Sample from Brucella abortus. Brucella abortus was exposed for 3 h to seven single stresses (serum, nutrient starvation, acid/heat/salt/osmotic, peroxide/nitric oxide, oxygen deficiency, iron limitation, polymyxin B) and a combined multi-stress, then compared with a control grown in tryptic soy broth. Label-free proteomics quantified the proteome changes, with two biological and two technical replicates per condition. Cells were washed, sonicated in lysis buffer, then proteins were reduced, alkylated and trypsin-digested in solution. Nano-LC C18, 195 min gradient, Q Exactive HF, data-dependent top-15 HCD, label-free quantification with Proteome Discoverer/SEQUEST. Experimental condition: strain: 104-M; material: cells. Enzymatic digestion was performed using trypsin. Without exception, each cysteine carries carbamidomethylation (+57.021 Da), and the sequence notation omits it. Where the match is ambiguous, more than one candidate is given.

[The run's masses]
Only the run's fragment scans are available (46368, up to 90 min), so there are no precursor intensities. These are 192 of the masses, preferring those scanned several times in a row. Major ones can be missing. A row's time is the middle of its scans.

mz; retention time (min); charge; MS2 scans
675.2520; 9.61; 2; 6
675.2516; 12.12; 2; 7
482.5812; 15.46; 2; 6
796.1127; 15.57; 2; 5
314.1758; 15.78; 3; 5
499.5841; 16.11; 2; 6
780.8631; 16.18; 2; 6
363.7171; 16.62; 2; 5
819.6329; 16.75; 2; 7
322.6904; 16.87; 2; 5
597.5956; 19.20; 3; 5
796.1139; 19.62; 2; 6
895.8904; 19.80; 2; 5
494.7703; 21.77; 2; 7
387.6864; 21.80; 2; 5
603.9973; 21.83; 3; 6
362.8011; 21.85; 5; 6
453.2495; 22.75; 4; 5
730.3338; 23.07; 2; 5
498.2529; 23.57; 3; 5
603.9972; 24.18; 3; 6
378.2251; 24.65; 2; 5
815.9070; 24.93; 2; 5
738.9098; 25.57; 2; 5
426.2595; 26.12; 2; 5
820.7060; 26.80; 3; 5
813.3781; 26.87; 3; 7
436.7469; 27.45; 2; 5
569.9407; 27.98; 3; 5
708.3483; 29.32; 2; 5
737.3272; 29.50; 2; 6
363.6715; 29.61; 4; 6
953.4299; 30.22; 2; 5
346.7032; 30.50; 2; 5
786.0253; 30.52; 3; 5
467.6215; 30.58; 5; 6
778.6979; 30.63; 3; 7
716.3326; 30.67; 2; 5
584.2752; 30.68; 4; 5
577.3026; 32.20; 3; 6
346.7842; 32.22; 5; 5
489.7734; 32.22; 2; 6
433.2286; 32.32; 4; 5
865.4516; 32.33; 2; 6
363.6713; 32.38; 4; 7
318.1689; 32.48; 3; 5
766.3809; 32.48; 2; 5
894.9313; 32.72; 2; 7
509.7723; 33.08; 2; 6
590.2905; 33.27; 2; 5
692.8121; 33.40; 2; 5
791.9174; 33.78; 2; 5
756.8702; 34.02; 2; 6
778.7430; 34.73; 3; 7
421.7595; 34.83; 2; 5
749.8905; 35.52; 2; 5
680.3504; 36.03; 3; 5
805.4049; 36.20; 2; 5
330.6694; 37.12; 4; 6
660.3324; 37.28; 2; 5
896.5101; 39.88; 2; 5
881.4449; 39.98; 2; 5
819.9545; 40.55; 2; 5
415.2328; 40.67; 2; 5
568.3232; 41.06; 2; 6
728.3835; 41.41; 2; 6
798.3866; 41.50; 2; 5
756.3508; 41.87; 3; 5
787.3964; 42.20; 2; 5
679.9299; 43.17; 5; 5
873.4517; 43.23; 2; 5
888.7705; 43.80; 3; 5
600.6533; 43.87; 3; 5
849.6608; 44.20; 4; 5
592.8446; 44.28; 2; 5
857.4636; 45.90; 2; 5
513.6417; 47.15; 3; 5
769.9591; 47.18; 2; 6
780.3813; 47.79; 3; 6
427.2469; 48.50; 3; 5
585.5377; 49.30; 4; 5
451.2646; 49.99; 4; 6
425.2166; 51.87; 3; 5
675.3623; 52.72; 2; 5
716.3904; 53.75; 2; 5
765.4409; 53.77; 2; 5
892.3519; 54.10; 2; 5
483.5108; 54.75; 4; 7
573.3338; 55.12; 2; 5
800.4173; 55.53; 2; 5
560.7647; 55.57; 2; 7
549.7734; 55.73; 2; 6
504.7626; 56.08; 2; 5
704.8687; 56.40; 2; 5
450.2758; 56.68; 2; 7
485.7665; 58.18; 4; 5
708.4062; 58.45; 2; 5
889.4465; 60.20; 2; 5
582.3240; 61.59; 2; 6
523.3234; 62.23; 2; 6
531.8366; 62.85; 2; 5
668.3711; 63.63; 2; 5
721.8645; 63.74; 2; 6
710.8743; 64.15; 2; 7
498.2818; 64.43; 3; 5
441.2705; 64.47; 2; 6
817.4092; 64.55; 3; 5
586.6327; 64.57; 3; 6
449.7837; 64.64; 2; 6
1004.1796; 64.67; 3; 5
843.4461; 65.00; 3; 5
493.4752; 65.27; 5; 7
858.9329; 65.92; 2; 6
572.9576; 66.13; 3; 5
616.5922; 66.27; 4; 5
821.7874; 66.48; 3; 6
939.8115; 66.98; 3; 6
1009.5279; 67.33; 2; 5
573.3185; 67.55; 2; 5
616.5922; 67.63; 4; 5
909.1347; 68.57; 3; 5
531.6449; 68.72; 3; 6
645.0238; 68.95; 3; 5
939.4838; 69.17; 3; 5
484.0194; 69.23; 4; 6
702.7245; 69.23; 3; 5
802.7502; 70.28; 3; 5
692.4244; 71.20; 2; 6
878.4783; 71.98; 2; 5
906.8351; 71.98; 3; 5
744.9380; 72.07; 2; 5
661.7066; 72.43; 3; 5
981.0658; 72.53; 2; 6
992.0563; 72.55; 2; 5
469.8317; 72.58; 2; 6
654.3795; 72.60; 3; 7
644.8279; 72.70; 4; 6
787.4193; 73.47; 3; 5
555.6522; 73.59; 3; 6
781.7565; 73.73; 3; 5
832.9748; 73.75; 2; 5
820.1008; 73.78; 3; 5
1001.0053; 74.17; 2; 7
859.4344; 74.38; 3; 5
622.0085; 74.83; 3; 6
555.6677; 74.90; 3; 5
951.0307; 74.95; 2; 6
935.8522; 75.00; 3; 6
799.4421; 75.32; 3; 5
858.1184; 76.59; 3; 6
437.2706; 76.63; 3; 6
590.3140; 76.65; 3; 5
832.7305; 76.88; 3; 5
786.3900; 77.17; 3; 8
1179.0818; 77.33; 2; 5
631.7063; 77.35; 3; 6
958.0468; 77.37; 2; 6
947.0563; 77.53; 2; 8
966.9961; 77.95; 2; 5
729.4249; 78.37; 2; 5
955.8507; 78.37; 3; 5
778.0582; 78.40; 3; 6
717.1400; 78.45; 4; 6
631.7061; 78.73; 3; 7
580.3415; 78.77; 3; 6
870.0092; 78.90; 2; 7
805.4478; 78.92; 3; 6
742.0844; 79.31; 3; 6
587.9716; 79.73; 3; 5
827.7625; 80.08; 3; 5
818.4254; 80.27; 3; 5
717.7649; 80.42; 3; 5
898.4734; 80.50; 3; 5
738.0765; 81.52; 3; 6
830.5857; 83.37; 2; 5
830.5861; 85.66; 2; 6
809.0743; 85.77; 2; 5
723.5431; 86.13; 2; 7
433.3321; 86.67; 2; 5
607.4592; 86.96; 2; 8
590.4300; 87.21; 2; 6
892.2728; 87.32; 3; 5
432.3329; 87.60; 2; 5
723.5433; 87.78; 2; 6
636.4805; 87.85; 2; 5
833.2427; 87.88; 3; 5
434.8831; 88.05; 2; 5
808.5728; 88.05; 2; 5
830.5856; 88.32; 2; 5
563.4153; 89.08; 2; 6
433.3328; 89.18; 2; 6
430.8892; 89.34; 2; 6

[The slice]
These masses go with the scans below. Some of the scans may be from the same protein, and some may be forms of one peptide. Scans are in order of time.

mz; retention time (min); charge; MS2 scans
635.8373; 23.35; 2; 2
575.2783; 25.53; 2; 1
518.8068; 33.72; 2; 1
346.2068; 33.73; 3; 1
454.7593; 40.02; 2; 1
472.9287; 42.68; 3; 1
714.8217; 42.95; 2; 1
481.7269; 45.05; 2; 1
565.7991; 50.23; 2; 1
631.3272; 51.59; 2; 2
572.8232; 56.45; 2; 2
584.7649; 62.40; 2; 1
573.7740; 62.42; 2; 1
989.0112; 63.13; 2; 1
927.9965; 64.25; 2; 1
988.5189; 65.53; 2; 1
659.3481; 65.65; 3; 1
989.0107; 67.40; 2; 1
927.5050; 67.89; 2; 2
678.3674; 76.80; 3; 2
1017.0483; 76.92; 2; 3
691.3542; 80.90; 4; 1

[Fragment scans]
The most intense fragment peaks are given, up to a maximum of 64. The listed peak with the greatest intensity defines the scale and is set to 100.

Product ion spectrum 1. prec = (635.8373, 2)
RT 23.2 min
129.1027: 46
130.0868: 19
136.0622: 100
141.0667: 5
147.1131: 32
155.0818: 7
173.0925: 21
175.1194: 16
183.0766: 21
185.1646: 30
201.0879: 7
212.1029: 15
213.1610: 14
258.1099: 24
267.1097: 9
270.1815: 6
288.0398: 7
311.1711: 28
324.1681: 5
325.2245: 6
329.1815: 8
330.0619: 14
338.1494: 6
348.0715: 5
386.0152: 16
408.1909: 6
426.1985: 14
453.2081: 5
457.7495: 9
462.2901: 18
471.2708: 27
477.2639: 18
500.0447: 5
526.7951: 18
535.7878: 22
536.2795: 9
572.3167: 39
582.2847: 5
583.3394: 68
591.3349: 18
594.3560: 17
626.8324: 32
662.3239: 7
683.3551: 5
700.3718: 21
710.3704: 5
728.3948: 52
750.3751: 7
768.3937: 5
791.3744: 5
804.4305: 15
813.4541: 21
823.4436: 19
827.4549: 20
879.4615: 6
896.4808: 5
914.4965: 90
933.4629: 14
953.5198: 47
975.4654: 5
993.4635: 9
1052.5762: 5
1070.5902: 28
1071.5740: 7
Fragment ions: 147.1131 [y1 +K]; 462.2901 [y4 +TTL]; 591.3349 [y5 +E]; 728.3948 [y6 +H]; 827.4549 [y7 +V]; 914.4965 [y8 +S]; 457.7495 [y8(2+)]; 1070.5902 [y10 +GV]; 535.7878 [y10(2+)]; 201.0879 [b2 +EA]; 258.1099 [b3 +G]; 129.1027 [y1-H2O]; 130.0868 [y1-NH3]; 710.3704 [y6-H2O]; 896.4808 [y8-H2O]; 1052.5762 [y10-H2O]; 526.7951 [y10-H2O(2+)]; 183.0766 [b2-H2O]; 426.1985 [b5-H2O]; 662.3239 [b7-H2O]; 791.3744 [b8-H2O]; 993.4635 [b10-H2O]; 173.0925 [a2]; 626.8324 [prec-H2O(2+)]; 267.1097 [internal-HE]; 324.1681 [internal-SVH]; 453.2081 [internal-SVHE]
Peptide call: EAGVSVHETTLK
Estimated confidence: very strong, 99%
Protein: Probable branched-chain-amino-acid aminotransferase (BAB2_0572, Q2YKS6)

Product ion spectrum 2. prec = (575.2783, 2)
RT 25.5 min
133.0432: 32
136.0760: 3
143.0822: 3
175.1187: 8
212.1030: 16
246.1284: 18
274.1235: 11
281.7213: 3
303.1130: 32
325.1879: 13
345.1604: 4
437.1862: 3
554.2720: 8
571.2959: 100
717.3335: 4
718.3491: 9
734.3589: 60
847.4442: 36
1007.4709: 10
Fragment ions: 175.1187 [y1 +R]; 571.2959 [y5]; 734.3589 [y6 +Y]; 847.4442 [y7 +L]; 1007.4709 [y8 +C]; 143.0822 [b2 +AA]; 303.1130 [b3 +C]; 554.2720 [y5-NH3]; 717.3335 [y6-NH3]; 212.1030 [internal-PN]; 246.1284 [internal-CL-CO]; 274.1235 [internal-CL]; 345.1604 [internal-ACL]; 437.1862 [internal-CLY]; 133.0432 [imm C(cam)]; 136.0760 [imm Y]
Peptide call: AACLYPNNAR
Estimated confidence: very strong, 99%
Protein: Probable branched-chain-amino-acid aminotransferase (BAB2_0572, Q2YKS6)

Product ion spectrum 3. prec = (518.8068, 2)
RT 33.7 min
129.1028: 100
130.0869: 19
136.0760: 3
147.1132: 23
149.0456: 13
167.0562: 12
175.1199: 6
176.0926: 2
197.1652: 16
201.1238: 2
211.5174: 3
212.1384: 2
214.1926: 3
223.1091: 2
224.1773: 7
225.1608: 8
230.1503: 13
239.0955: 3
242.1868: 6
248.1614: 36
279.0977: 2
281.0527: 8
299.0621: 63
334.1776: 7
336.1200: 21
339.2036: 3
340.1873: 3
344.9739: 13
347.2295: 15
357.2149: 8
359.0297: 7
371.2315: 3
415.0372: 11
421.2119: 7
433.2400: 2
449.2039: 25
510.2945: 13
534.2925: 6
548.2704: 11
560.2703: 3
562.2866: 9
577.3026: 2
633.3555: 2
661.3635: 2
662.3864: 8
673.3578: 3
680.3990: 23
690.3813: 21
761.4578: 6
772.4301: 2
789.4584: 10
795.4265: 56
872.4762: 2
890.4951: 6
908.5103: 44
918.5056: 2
Fragment ions: 147.1132 [y1 +K]; 248.1614 [y2 +T]; 347.2295 [y3 +V]; 680.3990 [y6 +YGL]; 795.4265 [y7 +D]; 908.5103 [y8 +L]; 242.1868 [b2 +KL]; 357.2149 [b3 +D]; 577.3026 [b5 +YG]; 690.3813 [b6 +L]; 789.4584 [b7 +V]; 890.4951 [b8 +T]; 129.1028 [y1-H2O]; 130.0869 [y1-NH3]; 230.1503 [y2-H2O]; 662.3864 [y6-H2O]; 224.1773 [b2-H2O]; 225.1608 [b2-NH3]; 339.2036 [b3-H2O]; 340.1873 [b3-NH3]; 560.2703 [b5-NH3]; 673.3578 [b6-NH3]; 772.4301 [b7-NH3]; 214.1926 [a2]; 761.4578 [a7]; 510.2945 [prec-NH3(2+)]; 201.1238 [internal-VT]; 279.0977 [internal-DY]; 334.1776 [internal-YGL]; 336.1200 [internal-DYG]; 371.2315 [internal-GLVT]; 449.2039 [internal-LDYG]; 136.0760 [imm Y]
Peptide call: KLDYGLVTK
Estimated confidence: very strong, 99%
Protein: Probable branched-chain-amino-acid aminotransferase (BAB2_0572, Q2YKS6)

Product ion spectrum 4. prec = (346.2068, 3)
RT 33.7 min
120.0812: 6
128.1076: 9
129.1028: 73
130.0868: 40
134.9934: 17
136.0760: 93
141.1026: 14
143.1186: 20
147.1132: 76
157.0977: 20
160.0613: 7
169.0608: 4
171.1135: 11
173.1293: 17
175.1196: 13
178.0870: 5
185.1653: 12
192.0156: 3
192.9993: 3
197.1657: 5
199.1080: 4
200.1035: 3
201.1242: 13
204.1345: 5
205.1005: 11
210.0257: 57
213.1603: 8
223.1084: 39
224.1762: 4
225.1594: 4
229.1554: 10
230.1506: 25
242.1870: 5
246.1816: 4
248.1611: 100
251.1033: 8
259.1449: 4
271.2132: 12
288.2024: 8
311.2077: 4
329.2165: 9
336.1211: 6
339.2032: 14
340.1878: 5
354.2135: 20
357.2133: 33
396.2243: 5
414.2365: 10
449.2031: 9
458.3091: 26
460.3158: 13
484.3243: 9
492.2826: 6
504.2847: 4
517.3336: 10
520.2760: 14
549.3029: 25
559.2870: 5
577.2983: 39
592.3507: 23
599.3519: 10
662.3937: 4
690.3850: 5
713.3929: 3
The same neutral mass as scan 3, in a different charge state and at about the same time. Shared peaks include that scan's b2, b3, b5, b6, y1 and y2.
Fragment ions: 147.1132 [y1 +K]; 248.1611 [y2 +T]; 460.3158 [y4 +LV]; 517.3336 [y5 +G]; 242.1870 [b2 +KL]; 357.2133 [b3 +D]; 520.2760 [b4 +Y]; 577.2983 [b5 +G]; 690.3850 [b6 +L]; 129.1028 [y1-H2O]; 130.0868 [y1-NH3]; 230.1506 [y2-H2O]; 662.3937 [y6-H2O]; 224.1762 [b2-H2O]; 225.1594 [b2-NH3]; 339.2032 [b3-H2O]; 340.1878 [b3-NH3]; 559.2870 [b5-H2O]; 329.2165 [a3]; 492.2826 [a4]; 549.3029 [a5]; 143.1186 [internal-GL-CO]; 171.1135 [internal-GL]; 173.1293 [internal-VT-CO]; 185.1653 [internal-LV-CO]; 201.1242 [internal-VT]; 213.1603 [internal-LV]; 336.1211 [internal-DYG]; 449.2031 [internal-LDYG]; 136.0760 [imm Y]
Peptide call: KLDYGLVTK
Estimated confidence: very strong, 99%
Protein: Probable branched-chain-amino-acid aminotransferase (BAB2_0572, Q2YKS6)

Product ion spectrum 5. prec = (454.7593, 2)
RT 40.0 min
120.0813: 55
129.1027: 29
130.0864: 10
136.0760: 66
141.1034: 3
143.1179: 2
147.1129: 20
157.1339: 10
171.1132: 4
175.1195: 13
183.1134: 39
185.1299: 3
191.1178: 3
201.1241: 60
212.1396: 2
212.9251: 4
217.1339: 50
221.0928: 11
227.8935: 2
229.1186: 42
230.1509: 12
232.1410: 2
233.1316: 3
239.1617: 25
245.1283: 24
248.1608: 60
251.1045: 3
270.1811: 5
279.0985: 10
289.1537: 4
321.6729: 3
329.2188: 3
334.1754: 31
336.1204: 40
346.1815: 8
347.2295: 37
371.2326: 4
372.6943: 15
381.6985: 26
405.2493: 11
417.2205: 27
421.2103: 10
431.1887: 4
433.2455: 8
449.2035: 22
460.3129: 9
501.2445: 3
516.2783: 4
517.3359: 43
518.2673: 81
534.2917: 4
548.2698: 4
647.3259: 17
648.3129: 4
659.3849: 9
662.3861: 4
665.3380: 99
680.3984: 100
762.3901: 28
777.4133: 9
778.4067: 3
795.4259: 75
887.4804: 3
Relative to scan 4, the neutral mass is about 128.09 Da lighter. Recurring here: that scan's y1, y2, y4 and y5. Moved by the same mass: scan 4's b3 to 229.1186 (b2 here), b5 to 449.2035 (b4 here).
Fragment ions: 147.1129 [y1 +K]; 248.1608 [y2 +T]; 347.2295 [y3 +V]; 460.3129 [y4 +L]; 517.3359 [y5 +G]; 680.3984 [y6 +Y]; 795.4259 [y7 +D]; 229.1186 [b2 +LD]; 449.2035 [b4 +YG]; 129.1027 [y1-H2O]; 130.0864 [y1-NH3]; 230.1509 [y2-H2O]; 329.2188 [y3-H2O]; 662.3861 [y6-H2O]; 777.4133 [y7-H2O]; 431.1887 [b4-H2O]; 201.1241 [a2]; 421.2103 [a4]; 143.1179 [internal-GL-CO]; 171.1132 [internal-GL]; 221.0928 [internal-YG]; 251.1045 [internal-DY-CO]; 270.1811 [internal-GLV]; 279.0985 [internal-DY]; 334.1754 [internal-YGL]; 336.1204 [internal-DYG]; 433.2455 [internal-YGLV]; 136.0760 [imm Y]
Peptide call: LDYGLVTK
Estimated confidence: very strong, 99%
Protein: Probable branched-chain-amino-acid aminotransferase (BAB2_0572, Q2YKS6)
Probable second peptide in the scan: FPFTANGR (2+, m/z 455.23): 175.1195 [y1]; 232.1410 [y2]; 245.1283 [b2]; 346.1815 [y3]; 417.2205 [y4]; 518.2673 [y5]; 665.3380 [y6]; 762.3901 [y7]

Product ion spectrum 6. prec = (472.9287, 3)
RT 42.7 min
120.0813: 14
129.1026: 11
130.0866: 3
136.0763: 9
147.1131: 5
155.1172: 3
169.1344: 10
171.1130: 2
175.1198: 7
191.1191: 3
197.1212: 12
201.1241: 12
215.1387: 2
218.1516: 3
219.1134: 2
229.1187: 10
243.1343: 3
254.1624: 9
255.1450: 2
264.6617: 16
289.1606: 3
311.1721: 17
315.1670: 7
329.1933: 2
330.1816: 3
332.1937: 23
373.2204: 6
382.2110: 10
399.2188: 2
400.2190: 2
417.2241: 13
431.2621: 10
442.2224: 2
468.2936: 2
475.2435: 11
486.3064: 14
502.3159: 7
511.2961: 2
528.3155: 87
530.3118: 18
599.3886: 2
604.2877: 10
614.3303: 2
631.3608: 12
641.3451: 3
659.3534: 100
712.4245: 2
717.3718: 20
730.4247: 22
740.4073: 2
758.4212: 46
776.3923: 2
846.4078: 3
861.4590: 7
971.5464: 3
Fragment ions: 147.1131 [y1 +K]; 218.1516 [y2 +A]; 332.1937 [y3 +N]; 431.2621 [y4 +V]; 528.3155 [y5 +P]; 264.6617 [y5(2+)]; 254.1624 [b2 +RP]; 417.2241 [b3 +Y]; 530.3118 [b4 +L]; 659.3534 [b5 +E]; 330.1816 [b5(2+)]; 758.4212 [b6 +V]; 129.1026 [y1-H2O]; 130.0866 [y1-NH3]; 201.1241 [y2-NH3]; 315.1670 [y3-NH3]; 399.2188 [b3-H2O]; 641.3451 [b5-H2O]; 740.4073 [b6-H2O]; 502.3159 [a4]; 631.3608 [a5]; 730.4247 [a6]; 215.1387 [internal-LE-CO]; 229.1187 [internal-EV]; 243.1343 [internal-LE]; 311.1721 [internal-PVN]; 382.2110 [internal-PVNA]; 136.0763 [imm Y]
Peptide call: RPYLEVMPVNAK
Estimated confidence: very strong, 99%
Protein: Probable branched-chain-amino-acid aminotransferase (BAB2_0572, Q2YKS6)

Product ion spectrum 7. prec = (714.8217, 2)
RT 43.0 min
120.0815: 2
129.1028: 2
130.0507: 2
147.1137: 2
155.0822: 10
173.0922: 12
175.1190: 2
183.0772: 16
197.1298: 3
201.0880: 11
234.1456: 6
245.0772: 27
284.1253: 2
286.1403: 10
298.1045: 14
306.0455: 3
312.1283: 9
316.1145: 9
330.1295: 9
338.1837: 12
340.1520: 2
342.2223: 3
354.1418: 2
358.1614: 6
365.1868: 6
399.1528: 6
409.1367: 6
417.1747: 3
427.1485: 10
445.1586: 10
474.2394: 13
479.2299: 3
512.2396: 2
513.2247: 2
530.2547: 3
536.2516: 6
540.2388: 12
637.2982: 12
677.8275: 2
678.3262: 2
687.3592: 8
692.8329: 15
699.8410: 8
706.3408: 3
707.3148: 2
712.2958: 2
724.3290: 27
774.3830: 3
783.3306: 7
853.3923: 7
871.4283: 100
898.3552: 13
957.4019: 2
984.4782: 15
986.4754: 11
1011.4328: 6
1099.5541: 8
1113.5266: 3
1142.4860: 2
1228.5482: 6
Fragment ions: 147.1137 [y1 +K]; 234.1456 [y2 +S]; 365.1868 [y3 +M]; 479.2299 [y4 +N]; 536.2516 [y5 +G]; 637.2982 [y6 +T]; 724.3290 [y7 +S]; 984.4782 [y9 +IF]; 1113.5266 [y10 +E]; 1228.5482 [y11 +D]; 201.0880 [b2 +EA]; 316.1145 [b3 +D]; 445.1586 [b4 +E]; 129.1028 [y1-H2O]; 853.3923 [y8-H2O]; 183.0772 [b2-H2O]; 298.1045 [b3-H2O]; 427.1485 [b4-H2O]; 173.0922 [a2]; 340.1520 [internal-DEI-H2O]; 358.1614 [internal-DEI]; 120.0815 [imm F]
Peptide call: EADEIFSTGNMSK
Estimated confidence: very strong, 99%
Protein: Probable branched-chain-amino-acid aminotransferase (BAB2_0572, Q2YKS6)

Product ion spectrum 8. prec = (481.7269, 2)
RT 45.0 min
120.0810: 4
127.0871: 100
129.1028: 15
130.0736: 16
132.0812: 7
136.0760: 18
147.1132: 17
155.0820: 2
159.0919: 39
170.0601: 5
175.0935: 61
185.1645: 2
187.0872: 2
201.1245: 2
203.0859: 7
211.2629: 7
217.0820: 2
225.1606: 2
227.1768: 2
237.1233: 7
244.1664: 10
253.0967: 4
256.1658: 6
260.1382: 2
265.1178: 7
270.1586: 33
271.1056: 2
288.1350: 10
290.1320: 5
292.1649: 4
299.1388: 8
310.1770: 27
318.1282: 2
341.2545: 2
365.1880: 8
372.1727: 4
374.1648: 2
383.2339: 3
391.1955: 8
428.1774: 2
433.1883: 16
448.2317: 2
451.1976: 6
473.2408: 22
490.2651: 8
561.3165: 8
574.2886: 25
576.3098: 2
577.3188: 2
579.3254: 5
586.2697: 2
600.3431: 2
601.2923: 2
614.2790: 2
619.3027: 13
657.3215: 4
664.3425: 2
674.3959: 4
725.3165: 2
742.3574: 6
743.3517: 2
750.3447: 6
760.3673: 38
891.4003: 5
Fragment ions: 147.1132 [y1 +K]; 310.1770 [y2 +Y]; 473.2408 [y3 +Y]; 574.2886 [y4 +T]; 760.3673 [y5 +W]; 203.0859 [b2 +AM]; 129.1028 [y1-H2O]; 292.1649 [y2-H2O]; 742.3574 [y5-H2O]; 372.1727 [y5-NH3(2+)]; 433.1883 [internal-WTY-H2O]; 451.1976 [internal-WTY]; 136.0760 [imm Y]; 159.0919 [imm W]
Peptide call: AMWTYYK
Estimated confidence: very strong, 99%
Protein: Probable branched-chain-amino-acid aminotransferase (BAB2_0572, Q2YKS6)

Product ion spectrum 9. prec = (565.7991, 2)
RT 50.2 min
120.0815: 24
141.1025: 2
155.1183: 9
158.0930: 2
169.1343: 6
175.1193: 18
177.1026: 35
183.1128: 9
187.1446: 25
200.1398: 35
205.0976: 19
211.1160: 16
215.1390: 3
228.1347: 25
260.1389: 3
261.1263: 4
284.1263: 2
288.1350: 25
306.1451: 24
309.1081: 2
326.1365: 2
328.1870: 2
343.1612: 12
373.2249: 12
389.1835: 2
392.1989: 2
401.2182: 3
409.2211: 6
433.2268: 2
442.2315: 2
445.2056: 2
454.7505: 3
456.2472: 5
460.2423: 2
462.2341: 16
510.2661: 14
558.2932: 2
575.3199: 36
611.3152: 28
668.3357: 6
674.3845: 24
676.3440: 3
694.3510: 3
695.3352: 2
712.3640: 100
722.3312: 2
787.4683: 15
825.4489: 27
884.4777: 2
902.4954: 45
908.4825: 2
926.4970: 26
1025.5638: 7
Fragment ions: 175.1193 [y1 +R]; 409.2211 [y3 +SF]; 510.2661 [y4 +T]; 611.3152 [y5 +T]; 712.3640 [y6 +T]; 825.4489 [y7 +I]; 926.4970 [y8 +T]; 205.0976 [b2 +GF]; 306.1451 [b3 +T]; 158.0930 [y1-NH3]; 694.3510 [y6-H2O]; 695.3352 [y6-NH3]; 908.4825 [y8-H2O]; 454.7505 [y8-H2O(2+)]; 288.1350 [b3-H2O]; 401.2182 [b4-H2O]; 177.1026 [a2]; 187.1446 [internal-TI-CO]; 215.1390 [internal-TI]; 120.0815 [imm F]
Peptide call: GFTITTTSFR
Estimated confidence: very strong, 99%
Protein: Probable branched-chain-amino-acid aminotransferase (BAB2_0572, Q2YKS6)
Probable second peptide in the scan: NLDLVIGTER (2+, m/z 565.32): 228.1347 [b2]; 343.1612 [b3]; 456.2472 [b4]; 462.2341 [y4]; 575.3199 [y5]; 674.3845 [y6]; 787.4683 [y7]; 902.4954 [y8]

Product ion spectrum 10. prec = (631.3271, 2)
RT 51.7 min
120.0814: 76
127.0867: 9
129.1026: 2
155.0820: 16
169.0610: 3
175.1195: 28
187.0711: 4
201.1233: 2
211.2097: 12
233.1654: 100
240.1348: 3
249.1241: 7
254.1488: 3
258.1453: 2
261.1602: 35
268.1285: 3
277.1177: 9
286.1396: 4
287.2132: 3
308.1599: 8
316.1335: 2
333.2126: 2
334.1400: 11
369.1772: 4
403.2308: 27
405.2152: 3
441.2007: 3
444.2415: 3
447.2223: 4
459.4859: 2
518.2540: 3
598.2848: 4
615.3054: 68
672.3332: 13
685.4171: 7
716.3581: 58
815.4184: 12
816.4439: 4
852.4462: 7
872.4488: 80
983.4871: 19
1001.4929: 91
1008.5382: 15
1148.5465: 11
Fragment ions: 175.1195 [y1 +R]; 403.2308 [y3 +LD]; 518.2540 [y4 +D]; 615.3054 [y5 +P]; 308.1599 [y5(2+)]; 716.3581 [y6 +T]; 815.4184 [y7 +V]; 872.4488 [y8 +G]; 1001.4929 [y9 +E]; 1148.5465 [y10 +F]; 261.1602 [b2 +LF]; 447.2223 [b4 +EG]; 598.2848 [y5-NH3]; 983.4871 [y9-H2O]; 233.1654 [a2]; 169.0610 [internal-EG-H2O]; 187.0711 [internal-EG]; 201.1233 [internal-VT]; 240.1348 [internal-GVT-H2O]; 249.1241 [internal-FE-CO]; 258.1453 [internal-GVT]; 268.1285 [internal-EGV-H2O]; 277.1177 [internal-FE]; 286.1396 [internal-EGV]; 334.1400 [internal-FEG]; 441.2007 [internal-PDLD]; 120.0814 [imm F]
Peptide call: LFEGVTPDLDR
Estimated confidence: very strong, 99%
Protein: Probable branched-chain-amino-acid aminotransferase (BAB2_0572, Q2YKS6)

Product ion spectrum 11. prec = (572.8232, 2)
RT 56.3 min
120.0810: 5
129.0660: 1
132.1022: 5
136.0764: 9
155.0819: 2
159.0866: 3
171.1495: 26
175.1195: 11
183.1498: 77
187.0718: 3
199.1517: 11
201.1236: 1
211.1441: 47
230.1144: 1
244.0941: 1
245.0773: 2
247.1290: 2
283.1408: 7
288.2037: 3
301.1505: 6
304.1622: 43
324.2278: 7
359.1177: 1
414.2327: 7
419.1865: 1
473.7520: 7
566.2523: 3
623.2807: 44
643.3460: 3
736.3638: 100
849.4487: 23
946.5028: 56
Fragment ions: 175.1195 [y1 +R]; 304.1622 [y2 +E]; 419.1865 [y3 +D]; 566.2523 [y4 +F]; 623.2807 [y5 +G]; 736.3638 [y6 +I]; 849.4487 [y7 +I]; 946.5028 [y8 +P]; 473.7520 [y8(2+)]; 171.1495 [a2]; 183.1498 [internal-PI-CO]; 211.1441 [internal-PI]; 245.0773 [internal-DE]; 324.2278 [internal-PII]; 643.3460 [internal-PIIGFD]; 120.0810 [imm F]
Peptide call: VVPIIGFDER
Estimated confidence: very strong, 99%
Protein: Probable branched-chain-amino-acid aminotransferase (BAB2_0572, Q2YKS6)

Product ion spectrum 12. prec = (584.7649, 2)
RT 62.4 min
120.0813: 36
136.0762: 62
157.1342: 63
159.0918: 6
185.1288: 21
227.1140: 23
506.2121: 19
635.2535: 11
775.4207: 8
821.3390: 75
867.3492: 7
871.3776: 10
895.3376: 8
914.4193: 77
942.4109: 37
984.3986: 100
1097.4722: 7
Fragment ions: 227.1140 [y2 +HA]; 635.2535 [y5 +E(na)WA]; 821.3390 [y6 +W]; 984.3986 [y7 +Y]; 1097.4722 [y8 +L]; 185.1288 [b2 +AL]; 871.3776 [b6]; 942.4109 [b7 +A]; 157.1342 [a2]; 914.4193 [a7]; 136.0762 [imm Y]; 159.0918 [imm W]
Peptide call: ALYWEWAHA + a sodium ion in place of a proton (+21.982 Da) (site open)
Estimated confidence: strong, 90%
Protein: Probable branched-chain-amino-acid aminotransferase (BAB2_0572, Q2YKS6)

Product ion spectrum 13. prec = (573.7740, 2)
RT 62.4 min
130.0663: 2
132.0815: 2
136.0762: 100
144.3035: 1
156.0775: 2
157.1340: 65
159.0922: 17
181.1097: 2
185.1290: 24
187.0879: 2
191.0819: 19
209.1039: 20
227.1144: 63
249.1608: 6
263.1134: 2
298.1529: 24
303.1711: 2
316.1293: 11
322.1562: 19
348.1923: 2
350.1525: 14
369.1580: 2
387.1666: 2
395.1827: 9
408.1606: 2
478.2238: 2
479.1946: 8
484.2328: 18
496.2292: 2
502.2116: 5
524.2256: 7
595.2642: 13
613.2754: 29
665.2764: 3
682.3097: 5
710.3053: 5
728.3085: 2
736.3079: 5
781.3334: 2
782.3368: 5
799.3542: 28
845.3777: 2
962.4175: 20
Relative to scan 12, the neutral mass is about 21.98 Da lighter. Recurring here: scan 12's b2 and y2. Moved by the same mass: scan 12's y5 to 613.2754, y6 to 799.3542, y7 to 962.4175.
Fragment ions: 227.1144 [y2 +HA]; 298.1529 [y3 +A]; 484.2328 [y4 +W]; 613.2754 [y5 +E]; 799.3542 [y6 +W]; 962.4175 [y7 +Y]; 185.1290 [b2 +AL]; 348.1923 [b3 +Y]; 209.1039 [y2-H2O]; 595.2642 [y5-H2O]; 157.1340 [a2]; 316.1293 [internal-WE]; 322.1562 [internal-YW-CO]; 350.1525 [internal-YW]; 369.1580 [internal-EWA-H2O]; 387.1666 [internal-EWA]; 395.1827 [internal-WAH]; 479.1946 [internal-YWE]; 502.2116 [internal-WEW]; 524.2256 [internal-EWAH]; 665.2764 [internal-YWEW]; 136.0762 [imm Y]; 159.0922 [imm W]
Peptide call: ALYWEWAHA
Estimated confidence: very strong, 99%
Protein: Probable branched-chain-amino-acid aminotransferase (BAB2_0572, Q2YKS6)

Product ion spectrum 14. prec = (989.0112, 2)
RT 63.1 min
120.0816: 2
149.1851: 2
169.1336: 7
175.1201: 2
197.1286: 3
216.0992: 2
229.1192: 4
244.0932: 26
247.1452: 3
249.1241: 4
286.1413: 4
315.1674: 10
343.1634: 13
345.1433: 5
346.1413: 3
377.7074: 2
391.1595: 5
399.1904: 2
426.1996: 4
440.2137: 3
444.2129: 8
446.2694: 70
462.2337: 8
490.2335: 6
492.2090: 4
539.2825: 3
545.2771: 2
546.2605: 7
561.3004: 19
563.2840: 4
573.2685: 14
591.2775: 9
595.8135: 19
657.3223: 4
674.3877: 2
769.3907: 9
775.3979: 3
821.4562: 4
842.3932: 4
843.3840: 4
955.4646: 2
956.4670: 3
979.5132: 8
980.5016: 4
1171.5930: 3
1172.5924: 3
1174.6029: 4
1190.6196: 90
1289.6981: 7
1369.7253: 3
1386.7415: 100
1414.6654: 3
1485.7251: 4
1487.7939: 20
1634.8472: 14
Fragment ions: 175.1201 [y1 +R]; 446.2694 [y4 +GIT]; 561.3004 [y5 +N(deam)]; 674.3877 [y6 +L]; 821.4562 [y7 +F]; 979.5132 [y9 +GT]; 1190.6196 [y11 +PN]; 595.8135 [y11(2+)]; 1289.6981 [y12 +V]; 1386.7415 [y13 +P]; 1487.7939 [y14 +T]; 1634.8472 [y15 +F]; 244.0932 [b3 +GGE]; 343.1634 [b4 +V]; 490.2335 [b5 +F]; 591.2775 [b6 +T]; 1172.5924 [y11-H2O]; 1369.7253 [y13-NH3]; 573.2685 [b6-H2O]; 769.3907 [b8-H2O]; 216.0992 [a3]; 315.1674 [a4]; 462.2337 [a5]; 563.2840 [a6]; 980.5016 [prec-NH3(2+)]; 169.1336 [internal-PV-CO]; 197.1286 [internal-PV]; 229.1192 [internal-EV]; 247.1452 [internal-VF]; 249.1241 [internal-FT]; 286.1413 [internal-GEV]; 120.0816 [imm F]
Peptide call: GGEVFTPVPNGTFLN(deam)GITR
Estimated confidence: very strong, 99%
Protein: Probable branched-chain-amino-acid aminotransferase (BAB2_0572, Q2YKS6)

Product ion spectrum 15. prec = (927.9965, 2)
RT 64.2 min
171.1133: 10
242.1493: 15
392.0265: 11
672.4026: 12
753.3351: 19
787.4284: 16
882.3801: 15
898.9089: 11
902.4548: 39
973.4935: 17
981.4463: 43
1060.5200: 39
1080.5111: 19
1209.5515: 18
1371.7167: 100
Fragment ions: 672.4026 [y6]; 787.4284 [y7 +D]; 902.4548 [y8 +N(deam)]; 973.4935 [y9 +A]; 1060.5200 [y10 +S]; 1371.7167 [y13 +PTL]; 242.1493 [b3 +ALG]; 171.1133 [internal-LG]
Peptide call: ALGLEPTLSAN(deam)DIEALAR
Estimated confidence: strong, 90%
Protein: Probable branched-chain-amino-acid aminotransferase (BAB2_0572, Q2YKS6)

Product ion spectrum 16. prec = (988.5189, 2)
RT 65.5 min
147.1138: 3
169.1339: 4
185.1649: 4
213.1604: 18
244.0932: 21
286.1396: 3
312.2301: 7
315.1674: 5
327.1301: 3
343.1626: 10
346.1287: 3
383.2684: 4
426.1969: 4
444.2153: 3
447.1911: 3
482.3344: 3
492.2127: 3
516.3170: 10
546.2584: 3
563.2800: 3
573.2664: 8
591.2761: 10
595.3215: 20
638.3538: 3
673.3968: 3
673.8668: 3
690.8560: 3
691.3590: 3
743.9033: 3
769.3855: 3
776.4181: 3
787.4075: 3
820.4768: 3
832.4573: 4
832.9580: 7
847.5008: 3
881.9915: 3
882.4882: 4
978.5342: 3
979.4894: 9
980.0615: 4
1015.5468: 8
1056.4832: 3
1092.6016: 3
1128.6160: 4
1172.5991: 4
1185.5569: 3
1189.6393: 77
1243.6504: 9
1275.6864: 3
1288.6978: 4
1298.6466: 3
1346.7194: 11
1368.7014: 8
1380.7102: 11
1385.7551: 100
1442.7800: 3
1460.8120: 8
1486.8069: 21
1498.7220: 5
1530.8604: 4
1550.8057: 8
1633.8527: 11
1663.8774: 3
Compared with scan 14, this peptide measures about 0.98 Da lighter. Recurring here: that scan's b3, b4 and b6. Moved by the same mass, divided by the ion's charge: that scan's y6 to 673.3968, y7 to 820.4768, y9 to 978.5342, y11 to 1189.6393, y11(2+) to 595.3215.
Fragment ions: 673.3968 [y6]; 820.4768 [y7 +F]; 978.5342 [y9 +GT]; 1189.6393 [y11 +PN]; 595.3215 [y11(2+)]; 1288.6978 [y12 +V]; 1385.7551 [y13 +P]; 1486.8069 [y14 +T]; 743.9033 [y14(2+)]; 1633.8527 [y15 +F]; 244.0932 [b3 +GGE]; 343.1626 [b4 +V]; 591.2761 [b6 +FT]; 787.4075 [b8 +PV]; 1172.5991 [y11-NH3]; 1368.7014 [y13-NH3]; 573.2664 [b6-H2O]; 769.3855 [b8-H2O]; 315.1674 [a4]; 563.2800 [a6]; 286.1396 [internal-GEV]
Peptide call: GGEVFTPVPNGTFLNGITR
Estimated confidence: very strong, 99%
Protein: Probable branched-chain-amino-acid aminotransferase (BAB2_0572, Q2YKS6)
Probable second peptide in the scan: LVVIGLHDIDEAAIAQAVK (2+, m/z 988.07): 147.1138 [y1]; 213.1604 [b2]; 312.2301 [b3]; 482.3344 [b5]; 516.3170 [y5]; 847.5008 [b8]; 1015.5468 [y10]; 1243.6504 [y12]; 1380.7102 [y13]; 1530.8604 [b15]

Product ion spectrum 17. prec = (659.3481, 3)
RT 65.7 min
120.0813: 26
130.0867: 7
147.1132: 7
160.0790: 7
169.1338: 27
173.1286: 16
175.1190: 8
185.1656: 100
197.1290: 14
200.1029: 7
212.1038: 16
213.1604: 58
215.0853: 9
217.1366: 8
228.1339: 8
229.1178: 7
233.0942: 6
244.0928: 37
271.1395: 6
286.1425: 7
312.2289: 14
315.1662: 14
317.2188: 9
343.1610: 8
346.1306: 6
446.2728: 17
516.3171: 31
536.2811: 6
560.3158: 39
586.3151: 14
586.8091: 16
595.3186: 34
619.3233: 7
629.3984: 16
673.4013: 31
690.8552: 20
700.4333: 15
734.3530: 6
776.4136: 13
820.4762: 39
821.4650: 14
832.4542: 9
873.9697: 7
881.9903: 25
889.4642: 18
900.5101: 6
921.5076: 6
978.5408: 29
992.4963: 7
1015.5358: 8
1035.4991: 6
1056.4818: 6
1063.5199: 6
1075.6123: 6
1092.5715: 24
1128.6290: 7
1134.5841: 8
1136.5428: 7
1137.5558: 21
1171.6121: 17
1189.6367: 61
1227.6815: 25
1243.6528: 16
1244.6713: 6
The same neutral mass as scan 16, in a different charge state and at about the same time. The peaks in common include scan 16's b3, b4, y6, y7, y9, y11 and y11(2+).
Fragment ions: 175.1190 [y1 +R]; 446.2728 [y4 +GIT]; 560.3158 [y5 +N]; 673.4013 [y6 +L]; 820.4762 [y7 +F]; 921.5076 [y8 +T]; 978.5408 [y9 +G]; 1092.5715 [y10 +N]; 1189.6367 [y11 +P]; 595.3186 [y11(2+)]; 244.0928 [b3 +GGE]; 343.1610 [b4 +V]; 1171.6121 [y11-H2O]; 586.3151 [y11-H2O(2+)]; 586.8091 [y11-NH3(2+)]; 315.1662 [a4]; 286.1425 [internal-GEV]; 120.0813 [imm F]
Peptide call: GGEVFTPVPNGTFLNGITR
Estimated confidence: very strong, 99%
Protein: Probable branched-chain-amino-acid aminotransferase (BAB2_0572, Q2YKS6)
Probable second peptide in the scan: LVVIGLHDIDEAAIAQAVK (3+, m/z 659.05): 147.1132 [y1]; 213.1604 [b2]; 312.2289 [b3]; 317.2188 [y3]; 516.3171 [y5]; 629.3984 [y6]; 700.4333 [y7]; 900.5101 [y9]; 1015.5358 [y10]; 1075.6123 [b10]; 1128.6290 [y11]; 1243.6528 [y12]

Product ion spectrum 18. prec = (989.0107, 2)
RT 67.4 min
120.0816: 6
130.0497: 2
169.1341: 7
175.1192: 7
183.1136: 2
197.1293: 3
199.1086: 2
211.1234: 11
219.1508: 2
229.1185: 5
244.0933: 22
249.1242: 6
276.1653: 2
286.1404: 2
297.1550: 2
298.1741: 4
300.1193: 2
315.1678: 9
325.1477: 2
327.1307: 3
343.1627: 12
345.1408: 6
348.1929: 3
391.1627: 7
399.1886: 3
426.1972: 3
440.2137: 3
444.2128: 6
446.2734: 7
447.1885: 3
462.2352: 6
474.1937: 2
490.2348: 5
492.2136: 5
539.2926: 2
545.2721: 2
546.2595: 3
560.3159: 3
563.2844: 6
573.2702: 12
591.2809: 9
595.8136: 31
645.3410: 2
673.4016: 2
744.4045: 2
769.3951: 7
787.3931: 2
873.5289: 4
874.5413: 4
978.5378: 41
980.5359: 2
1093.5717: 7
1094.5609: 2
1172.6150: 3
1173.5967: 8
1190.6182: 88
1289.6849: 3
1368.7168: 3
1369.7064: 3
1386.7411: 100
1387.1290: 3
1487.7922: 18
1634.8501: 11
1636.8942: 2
Same precursor as scan 14, but 4 min later. A modification may sit on another residue here, which would move the fragments between the two sites. Recurring here: that scan's y1, y4, y11, y11(2+), y12, y13, y14 and y15.
Fragment ions: 175.1192 [y1 +R]; 276.1653 [y2 +T]; 446.2734 [y4 +GI]; 560.3159 [y5 +N]; 673.4016 [y6 +L]; 978.5378 [y9 +GTF]; 1093.5717 [y10 +N(deam)]; 1190.6182 [y11 +P]; 595.8136 [y11(2+)]; 1289.6849 [y12 +V]; 645.3410 [y12(2+)]; 1386.7411 [y13 +P]; 1487.7922 [y14 +T]; 744.4045 [y14(2+)]; 1634.8501 [y15 +F]; 244.0933 [b3 +GGE]; 343.1627 [b4 +V]; 490.2348 [b5 +F]; 591.2809 [b6 +T]; 787.3931 [b8 +PV]; 1172.6150 [y11-H2O]; 1173.5967 [y11-NH3]; 1368.7168 [y13-H2O]; 1369.7064 [y13-NH3]; 325.1477 [b4-H2O]; 573.2702 [b6-H2O]; 769.3951 [b8-H2O]; 315.1678 [a4]; 462.2352 [a5]; 563.2844 [a6]; 169.1341 [internal-PV-CO]; 197.1293 [internal-PV]; 199.1086 [internal-TP]; 229.1185 [internal-EV]; 249.1242 [internal-FT]; 286.1404 [internal-GEV]; 298.1741 [internal-TPV]; 348.1929 [internal-VFT]; 120.0816 [imm F]
Peptide call: GGEVFTPVPN(deam)GTFLNGITR
Estimated confidence: very strong, 99%
Protein: Probable branched-chain-amino-acid aminotransferase (BAB2_0572, Q2YKS6)

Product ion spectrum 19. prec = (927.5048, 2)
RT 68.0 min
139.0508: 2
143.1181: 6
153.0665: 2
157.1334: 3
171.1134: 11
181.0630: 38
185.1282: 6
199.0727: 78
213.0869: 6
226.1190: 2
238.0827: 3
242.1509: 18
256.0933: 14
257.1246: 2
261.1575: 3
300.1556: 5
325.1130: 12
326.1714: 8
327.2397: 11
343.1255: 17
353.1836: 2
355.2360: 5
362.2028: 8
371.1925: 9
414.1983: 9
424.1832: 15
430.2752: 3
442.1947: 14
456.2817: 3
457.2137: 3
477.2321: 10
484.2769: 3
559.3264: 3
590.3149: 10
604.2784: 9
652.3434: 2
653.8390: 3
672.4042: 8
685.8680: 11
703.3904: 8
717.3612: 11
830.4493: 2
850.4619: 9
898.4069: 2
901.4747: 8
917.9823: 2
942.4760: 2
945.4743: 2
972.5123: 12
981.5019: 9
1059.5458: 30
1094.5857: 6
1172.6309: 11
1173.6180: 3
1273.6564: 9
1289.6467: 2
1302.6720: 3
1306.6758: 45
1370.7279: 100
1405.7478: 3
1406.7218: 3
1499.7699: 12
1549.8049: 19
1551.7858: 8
Against scan 15, this peptide measures about 0.98 Da lighter. Shared peaks include that scan's b3 and y6. Shifted by that mass: that scan's y8 to 901.4747, y9 to 972.5123, y10 to 1059.5458, y13 to 1370.7279.
Fragment ions: 430.2752 [y4]; 559.3264 [y5 +E]; 672.4042 [y6 +I]; 901.4747 [y8 +ND]; 972.5123 [y9 +A]; 1059.5458 [y10 +S]; 1172.6309 [y11 +L]; 1370.7279 [y13 +PT]; 685.8680 [y13(2+)]; 1499.7699 [y14 +E]; 185.1282 [b2 +AL]; 242.1509 [b3 +G]; 355.2360 [b4 +L]; 484.2769 [b5 +E]; 1406.7218 [b14-H2O]; 157.1334 [a2]; 327.2397 [a4]; 456.2817 [a5]; 300.1556 [internal-GLE]; 414.1983 [internal-ANDI]
Peptide call: ALGLEPTLSANDIEALAR
Estimated confidence: very strong, 99%
Protein: Probable branched-chain-amino-acid aminotransferase (BAB2_0572, Q2YKS6)

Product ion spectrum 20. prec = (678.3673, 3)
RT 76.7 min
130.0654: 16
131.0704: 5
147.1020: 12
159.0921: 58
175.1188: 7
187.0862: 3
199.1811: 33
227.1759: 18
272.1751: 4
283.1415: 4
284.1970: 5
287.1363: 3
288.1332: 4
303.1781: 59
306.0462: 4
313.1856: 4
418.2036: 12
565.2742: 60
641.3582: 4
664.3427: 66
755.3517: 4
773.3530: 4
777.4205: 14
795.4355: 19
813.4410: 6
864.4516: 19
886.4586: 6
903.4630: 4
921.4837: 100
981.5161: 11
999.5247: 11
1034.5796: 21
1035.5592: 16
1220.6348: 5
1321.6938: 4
Fragment ions: 175.1188 [y1 +R]; 303.1781 [y3 +GA]; 418.2036 [y4 +D]; 565.2742 [y5 +F]; 283.1415 [y5(2+)]; 664.3427 [y6 +V]; 777.4205 [y7 +L]; 864.4516 [y8 +S]; 921.4837 [y9 +G]; 1034.5796 [y10 +L]; 1220.6348 [y11 +W]; 1321.6938 [y12 +T]; 227.1759 [b2 +IL]; 284.1970 [b3 +G]; 641.3582 [b7]; 813.4410 [b9 +AT]; 999.5247 [b10 +W]; 903.4630 [y9-H2O]; 795.4355 [b9-H2O]; 981.5161 [b10-H2O]; 199.1811 [a2]; 287.1363 [internal-ASQ]; 288.1332 [internal-TW]; 313.1856 [internal-LGAA]; 159.0921 [imm W]
Peptide call: ILGAASQATWLGSLVFDGAR
Estimated confidence: very strong, 99%
Protein: Probable branched-chain-amino-acid aminotransferase (BAB2_0572, Q2YKS6)

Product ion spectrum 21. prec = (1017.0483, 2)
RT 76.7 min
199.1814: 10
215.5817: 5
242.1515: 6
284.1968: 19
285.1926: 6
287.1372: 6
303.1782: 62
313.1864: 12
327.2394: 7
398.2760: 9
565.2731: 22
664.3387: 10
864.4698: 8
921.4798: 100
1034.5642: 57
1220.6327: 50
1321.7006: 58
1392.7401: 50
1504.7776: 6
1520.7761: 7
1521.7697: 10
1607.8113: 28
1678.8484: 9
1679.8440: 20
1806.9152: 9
Same neutral mass as scan 20, at another charge and at about the same time. Recurring here: scan 20's y3, y5, y6, y8, y9, y10, y11 and y12.
Fragment ions: 303.1782 [y3 +GAR]; 565.2731 [y5 +FD]; 664.3387 [y6 +V]; 864.4698 [y8 +SL]; 921.4798 [y9 +G]; 1034.5642 [y10 +L]; 1220.6327 [y11 +W]; 1321.7006 [y12 +T]; 1392.7401 [y13 +A]; 1520.7761 [y14 +Q]; 1607.8113 [y15 +S]; 1678.8484 [y16 +A]; 1806.9152 [y18 +GA]; 284.1968 [b3 +ILG]; 199.1814 [a2]; 242.1515 [internal-LGA]; 287.1372 [internal-ASQ]; 313.1864 [internal-LGAA]; 1521.7697 [y14 iso1]
Peptide call: ILGAASQATWLGSLVFDGAR
Estimated confidence: very strong, 99%
Protein: Probable branched-chain-amino-acid aminotransferase (BAB2_0572, Q2YKS6)

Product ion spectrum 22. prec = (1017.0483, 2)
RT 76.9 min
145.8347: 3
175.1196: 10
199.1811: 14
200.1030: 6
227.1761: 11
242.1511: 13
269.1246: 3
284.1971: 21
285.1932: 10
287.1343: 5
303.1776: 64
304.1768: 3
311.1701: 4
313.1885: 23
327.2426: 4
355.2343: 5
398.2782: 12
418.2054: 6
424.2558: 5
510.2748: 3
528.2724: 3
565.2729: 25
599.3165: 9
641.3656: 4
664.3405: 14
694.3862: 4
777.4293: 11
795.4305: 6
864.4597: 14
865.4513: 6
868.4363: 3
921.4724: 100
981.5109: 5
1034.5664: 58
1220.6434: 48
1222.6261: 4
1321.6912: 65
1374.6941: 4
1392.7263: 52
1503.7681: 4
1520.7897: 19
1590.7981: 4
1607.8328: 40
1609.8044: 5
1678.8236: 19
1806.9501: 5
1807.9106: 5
The same precursor as scan 21 and at about the same time. The peaks in common include scan 21's y8, y9, y10, y11, y12, y13, y14 and y15.
Fragment ions: 175.1196 [y1 +R]; 303.1776 [y3 +GA]; 418.2054 [y4 +D]; 565.2729 [y5 +F]; 664.3405 [y6 +V]; 777.4293 [y7 +L]; 864.4597 [y8 +S]; 921.4724 [y9 +G]; 1034.5664 [y10 +L]; 1220.6434 [y11 +W]; 1321.6912 [y12 +T]; 1392.7263 [y13 +A]; 1520.7897 [y14 +Q]; 1607.8328 [y15 +S]; 227.1761 [b2 +IL]; 284.1971 [b3 +G]; 355.2343 [b4 +A]; 641.3656 [b7 +ASQ]; 1503.7681 [y14-NH3]; 1590.7981 [y15-NH3]; 694.3862 [b8-H2O]; 795.4305 [b9-H2O]; 981.5109 [b10-H2O]; 199.1811 [a2]; 200.1030 [internal-QA]; 242.1511 [internal-LGA]; 269.1246 [internal-ASQ-H2O]; 287.1343 [internal-ASQ]; 313.1885 [internal-LGAA]
Peptide call: ILGAASQATWLGSLVFDGAR
Estimated confidence: very strong, 99%
Protein: Probable branched-chain-amino-acid aminotransferase (BAB2_0572, Q2YKS6)

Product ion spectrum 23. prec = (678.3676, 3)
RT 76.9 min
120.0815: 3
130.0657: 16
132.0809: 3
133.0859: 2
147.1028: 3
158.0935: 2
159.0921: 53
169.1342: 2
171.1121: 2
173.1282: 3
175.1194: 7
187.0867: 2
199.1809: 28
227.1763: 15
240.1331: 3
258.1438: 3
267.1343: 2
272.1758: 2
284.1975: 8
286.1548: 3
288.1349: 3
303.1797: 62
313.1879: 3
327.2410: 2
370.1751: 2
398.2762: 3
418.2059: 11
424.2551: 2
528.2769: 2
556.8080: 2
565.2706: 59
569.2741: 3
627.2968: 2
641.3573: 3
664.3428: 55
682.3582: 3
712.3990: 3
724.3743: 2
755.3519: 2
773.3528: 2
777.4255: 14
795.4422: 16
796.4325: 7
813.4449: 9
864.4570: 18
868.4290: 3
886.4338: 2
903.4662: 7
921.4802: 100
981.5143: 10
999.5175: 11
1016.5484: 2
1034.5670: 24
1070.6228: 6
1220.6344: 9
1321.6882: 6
Same precursor as scan 20 and at about the same time. Recurring here: that scan's y5, y6, y7, y8, y9, y10, y11 and y12.
Fragment ions: 175.1194 [y1 +R]; 303.1797 [y3 +GA]; 418.2059 [y4 +D]; 565.2706 [y5 +F]; 664.3428 [y6 +V]; 777.4255 [y7 +L]; 864.4570 [y8 +S]; 921.4802 [y9 +G]; 1034.5670 [y10 +L]; 1220.6344 [y11 +W]; 1321.6882 [y12 +T]; 227.1763 [b2 +IL]; 284.1975 [b3 +G]; 641.3573 [b7]; 712.3990 [b8 +A]; 813.4449 [b9 +T]; 999.5175 [b10 +W]; 158.0935 [y1-NH3]; 286.1548 [y3-NH3]; 903.4662 [y9-H2O]; 1016.5484 [y10-H2O]; 795.4422 [b9-H2O]; 796.4325 [b9-NH3]; 981.5143 [b10-H2O]; 199.1809 [a2]; 171.1121 [internal-LG]; 240.1331 [internal-LGS-H2O]; 258.1438 [internal-LGS]; 288.1349 [internal-TW]; 313.1879 [internal-LGAA]; 120.0815 [imm F]; 159.0921 [imm W]
Peptide call: ILGAASQATWLGSLVFDGAR
Estimated confidence: very strong, 99%
Protein: Probable branched-chain-amino-acid aminotransferase (BAB2_0572, Q2YKS6)

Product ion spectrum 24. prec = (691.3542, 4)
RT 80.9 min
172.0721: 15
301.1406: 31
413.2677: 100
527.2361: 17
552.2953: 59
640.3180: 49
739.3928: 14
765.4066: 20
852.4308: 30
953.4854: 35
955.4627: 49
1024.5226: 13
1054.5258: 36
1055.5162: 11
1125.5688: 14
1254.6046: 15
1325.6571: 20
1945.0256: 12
Fragment ions: 552.2953 [y4]; 765.4066 [y6 +NV]; 852.4308 [y7 +S]; 953.4854 [y8 +T]; 1024.5226 [y9 +A]; 1125.5688 [y10 +T]; 1254.6046 [y11 +E]; 1325.6571 [y12 +A]; 527.2361 [b5]; 640.3180 [b6 +L]; 739.3928 [b7 +V]; 955.4627 [b9 +TD]; 1054.5258 [b10 +V]; 172.0721 [internal-GN]
Peptide call: GFHNALVTDVLGNVAETATSNVFMVR
Estimated confidence: very strong, 99%
Protein: Probable branched-chain-amino-acid aminotransferase (BAB2_0572, Q2YKS6)

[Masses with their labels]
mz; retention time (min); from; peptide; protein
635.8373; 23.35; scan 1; EAGVSVHETTLK; Probable branched-chain-amino-acid aminotransferase (Q2YKS6)
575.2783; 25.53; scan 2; AACLYPNNAR; Probable branched-chain-amino-acid aminotransferase (Q2YKS6)
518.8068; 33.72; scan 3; KLDYGLVTK; Probable branched-chain-amino-acid aminotransferase (Q2YKS6)
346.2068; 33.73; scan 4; KLDYGLVTK; Probable branched-chain-amino-acid aminotransferase (Q2YKS6)
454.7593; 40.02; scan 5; LDYGLVTK; Probable branched-chain-amino-acid aminotransferase (Q2YKS6)
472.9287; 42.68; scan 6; RPYLEVMPVNAK; Probable branched-chain-amino-acid aminotransferase (Q2YKS6)
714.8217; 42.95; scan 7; EADEIFSTGNMSK; Probable branched-chain-amino-acid aminotransferase (Q2YKS6)
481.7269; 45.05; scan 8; AMWTYYK; Probable branched-chain-amino-acid aminotransferase (Q2YKS6)
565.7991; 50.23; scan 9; GFTITTTSFR; Probable branched-chain-amino-acid aminotransferase (Q2YKS6)
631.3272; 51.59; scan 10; LFEGVTPDLDR; Probable branched-chain-amino-acid aminotransferase (Q2YKS6)
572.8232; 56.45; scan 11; VVPIIGFDER; Probable branched-chain-amino-acid aminotransferase (Q2YKS6)
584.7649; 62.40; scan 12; ALYWEWAHA with a sodium ion in place of a proton (+21.982 Da) (unlocalised); Probable branched-chain-amino-acid aminotransferase (Q2YKS6)
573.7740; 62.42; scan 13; ALYWEWAHA; Probable branched-chain-amino-acid aminotransferase (Q2YKS6)
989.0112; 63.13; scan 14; GGEVFTPVPNGTFLN(deam)GITR; Probable branched-chain-amino-acid aminotransferase (Q2YKS6)
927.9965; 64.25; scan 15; ALGLEPTLSAN(deam)DIEALAR; Probable branched-chain-amino-acid aminotransferase (Q2YKS6)
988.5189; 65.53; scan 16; GGEVFTPVPNGTFLNGITR; Probable branched-chain-amino-acid aminotransferase (Q2YKS6)
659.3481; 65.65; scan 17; GGEVFTPVPNGTFLNGITR; Probable branched-chain-amino-acid aminotransferase (Q2YKS6)
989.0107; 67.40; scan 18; GGEVFTPVPN(deam)GTFLNGITR; Probable branched-chain-amino-acid aminotransferase (Q2YKS6)
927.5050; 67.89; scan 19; ALGLEPTLSANDIEALAR; Probable branched-chain-amino-acid aminotransferase (Q2YKS6)
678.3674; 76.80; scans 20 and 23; ILGAASQATWLGSLVFDGAR; Probable branched-chain-amino-acid aminotransferase (Q2YKS6)
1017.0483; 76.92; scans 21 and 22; ILGAASQATWLGSLVFDGAR; Probable branched-chain-amino-acid aminotransferase (Q2YKS6)
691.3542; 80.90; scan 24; GFHNALVTDVLGNVAETATSNVFMVR; Probable branched-chain-amino-acid aminotransferase (Q2YKS6)

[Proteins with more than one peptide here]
- Scans 1, 2, 3, 4, 5, 6, 7, 8, 9, 10, 11, 12, 13, 14, 15, 16, 17, 18, 19, 20, 21, 22, 23 and 24: 15 peptides of Probable branched-chain-amino-acid aminotransferase (BAB2_0572, Q2YKS6). These scans cover residues 70-76, 86-116, 127-144, 195-226, 235-279, 288-299, 305-336 and 340-348 of its 348 residues.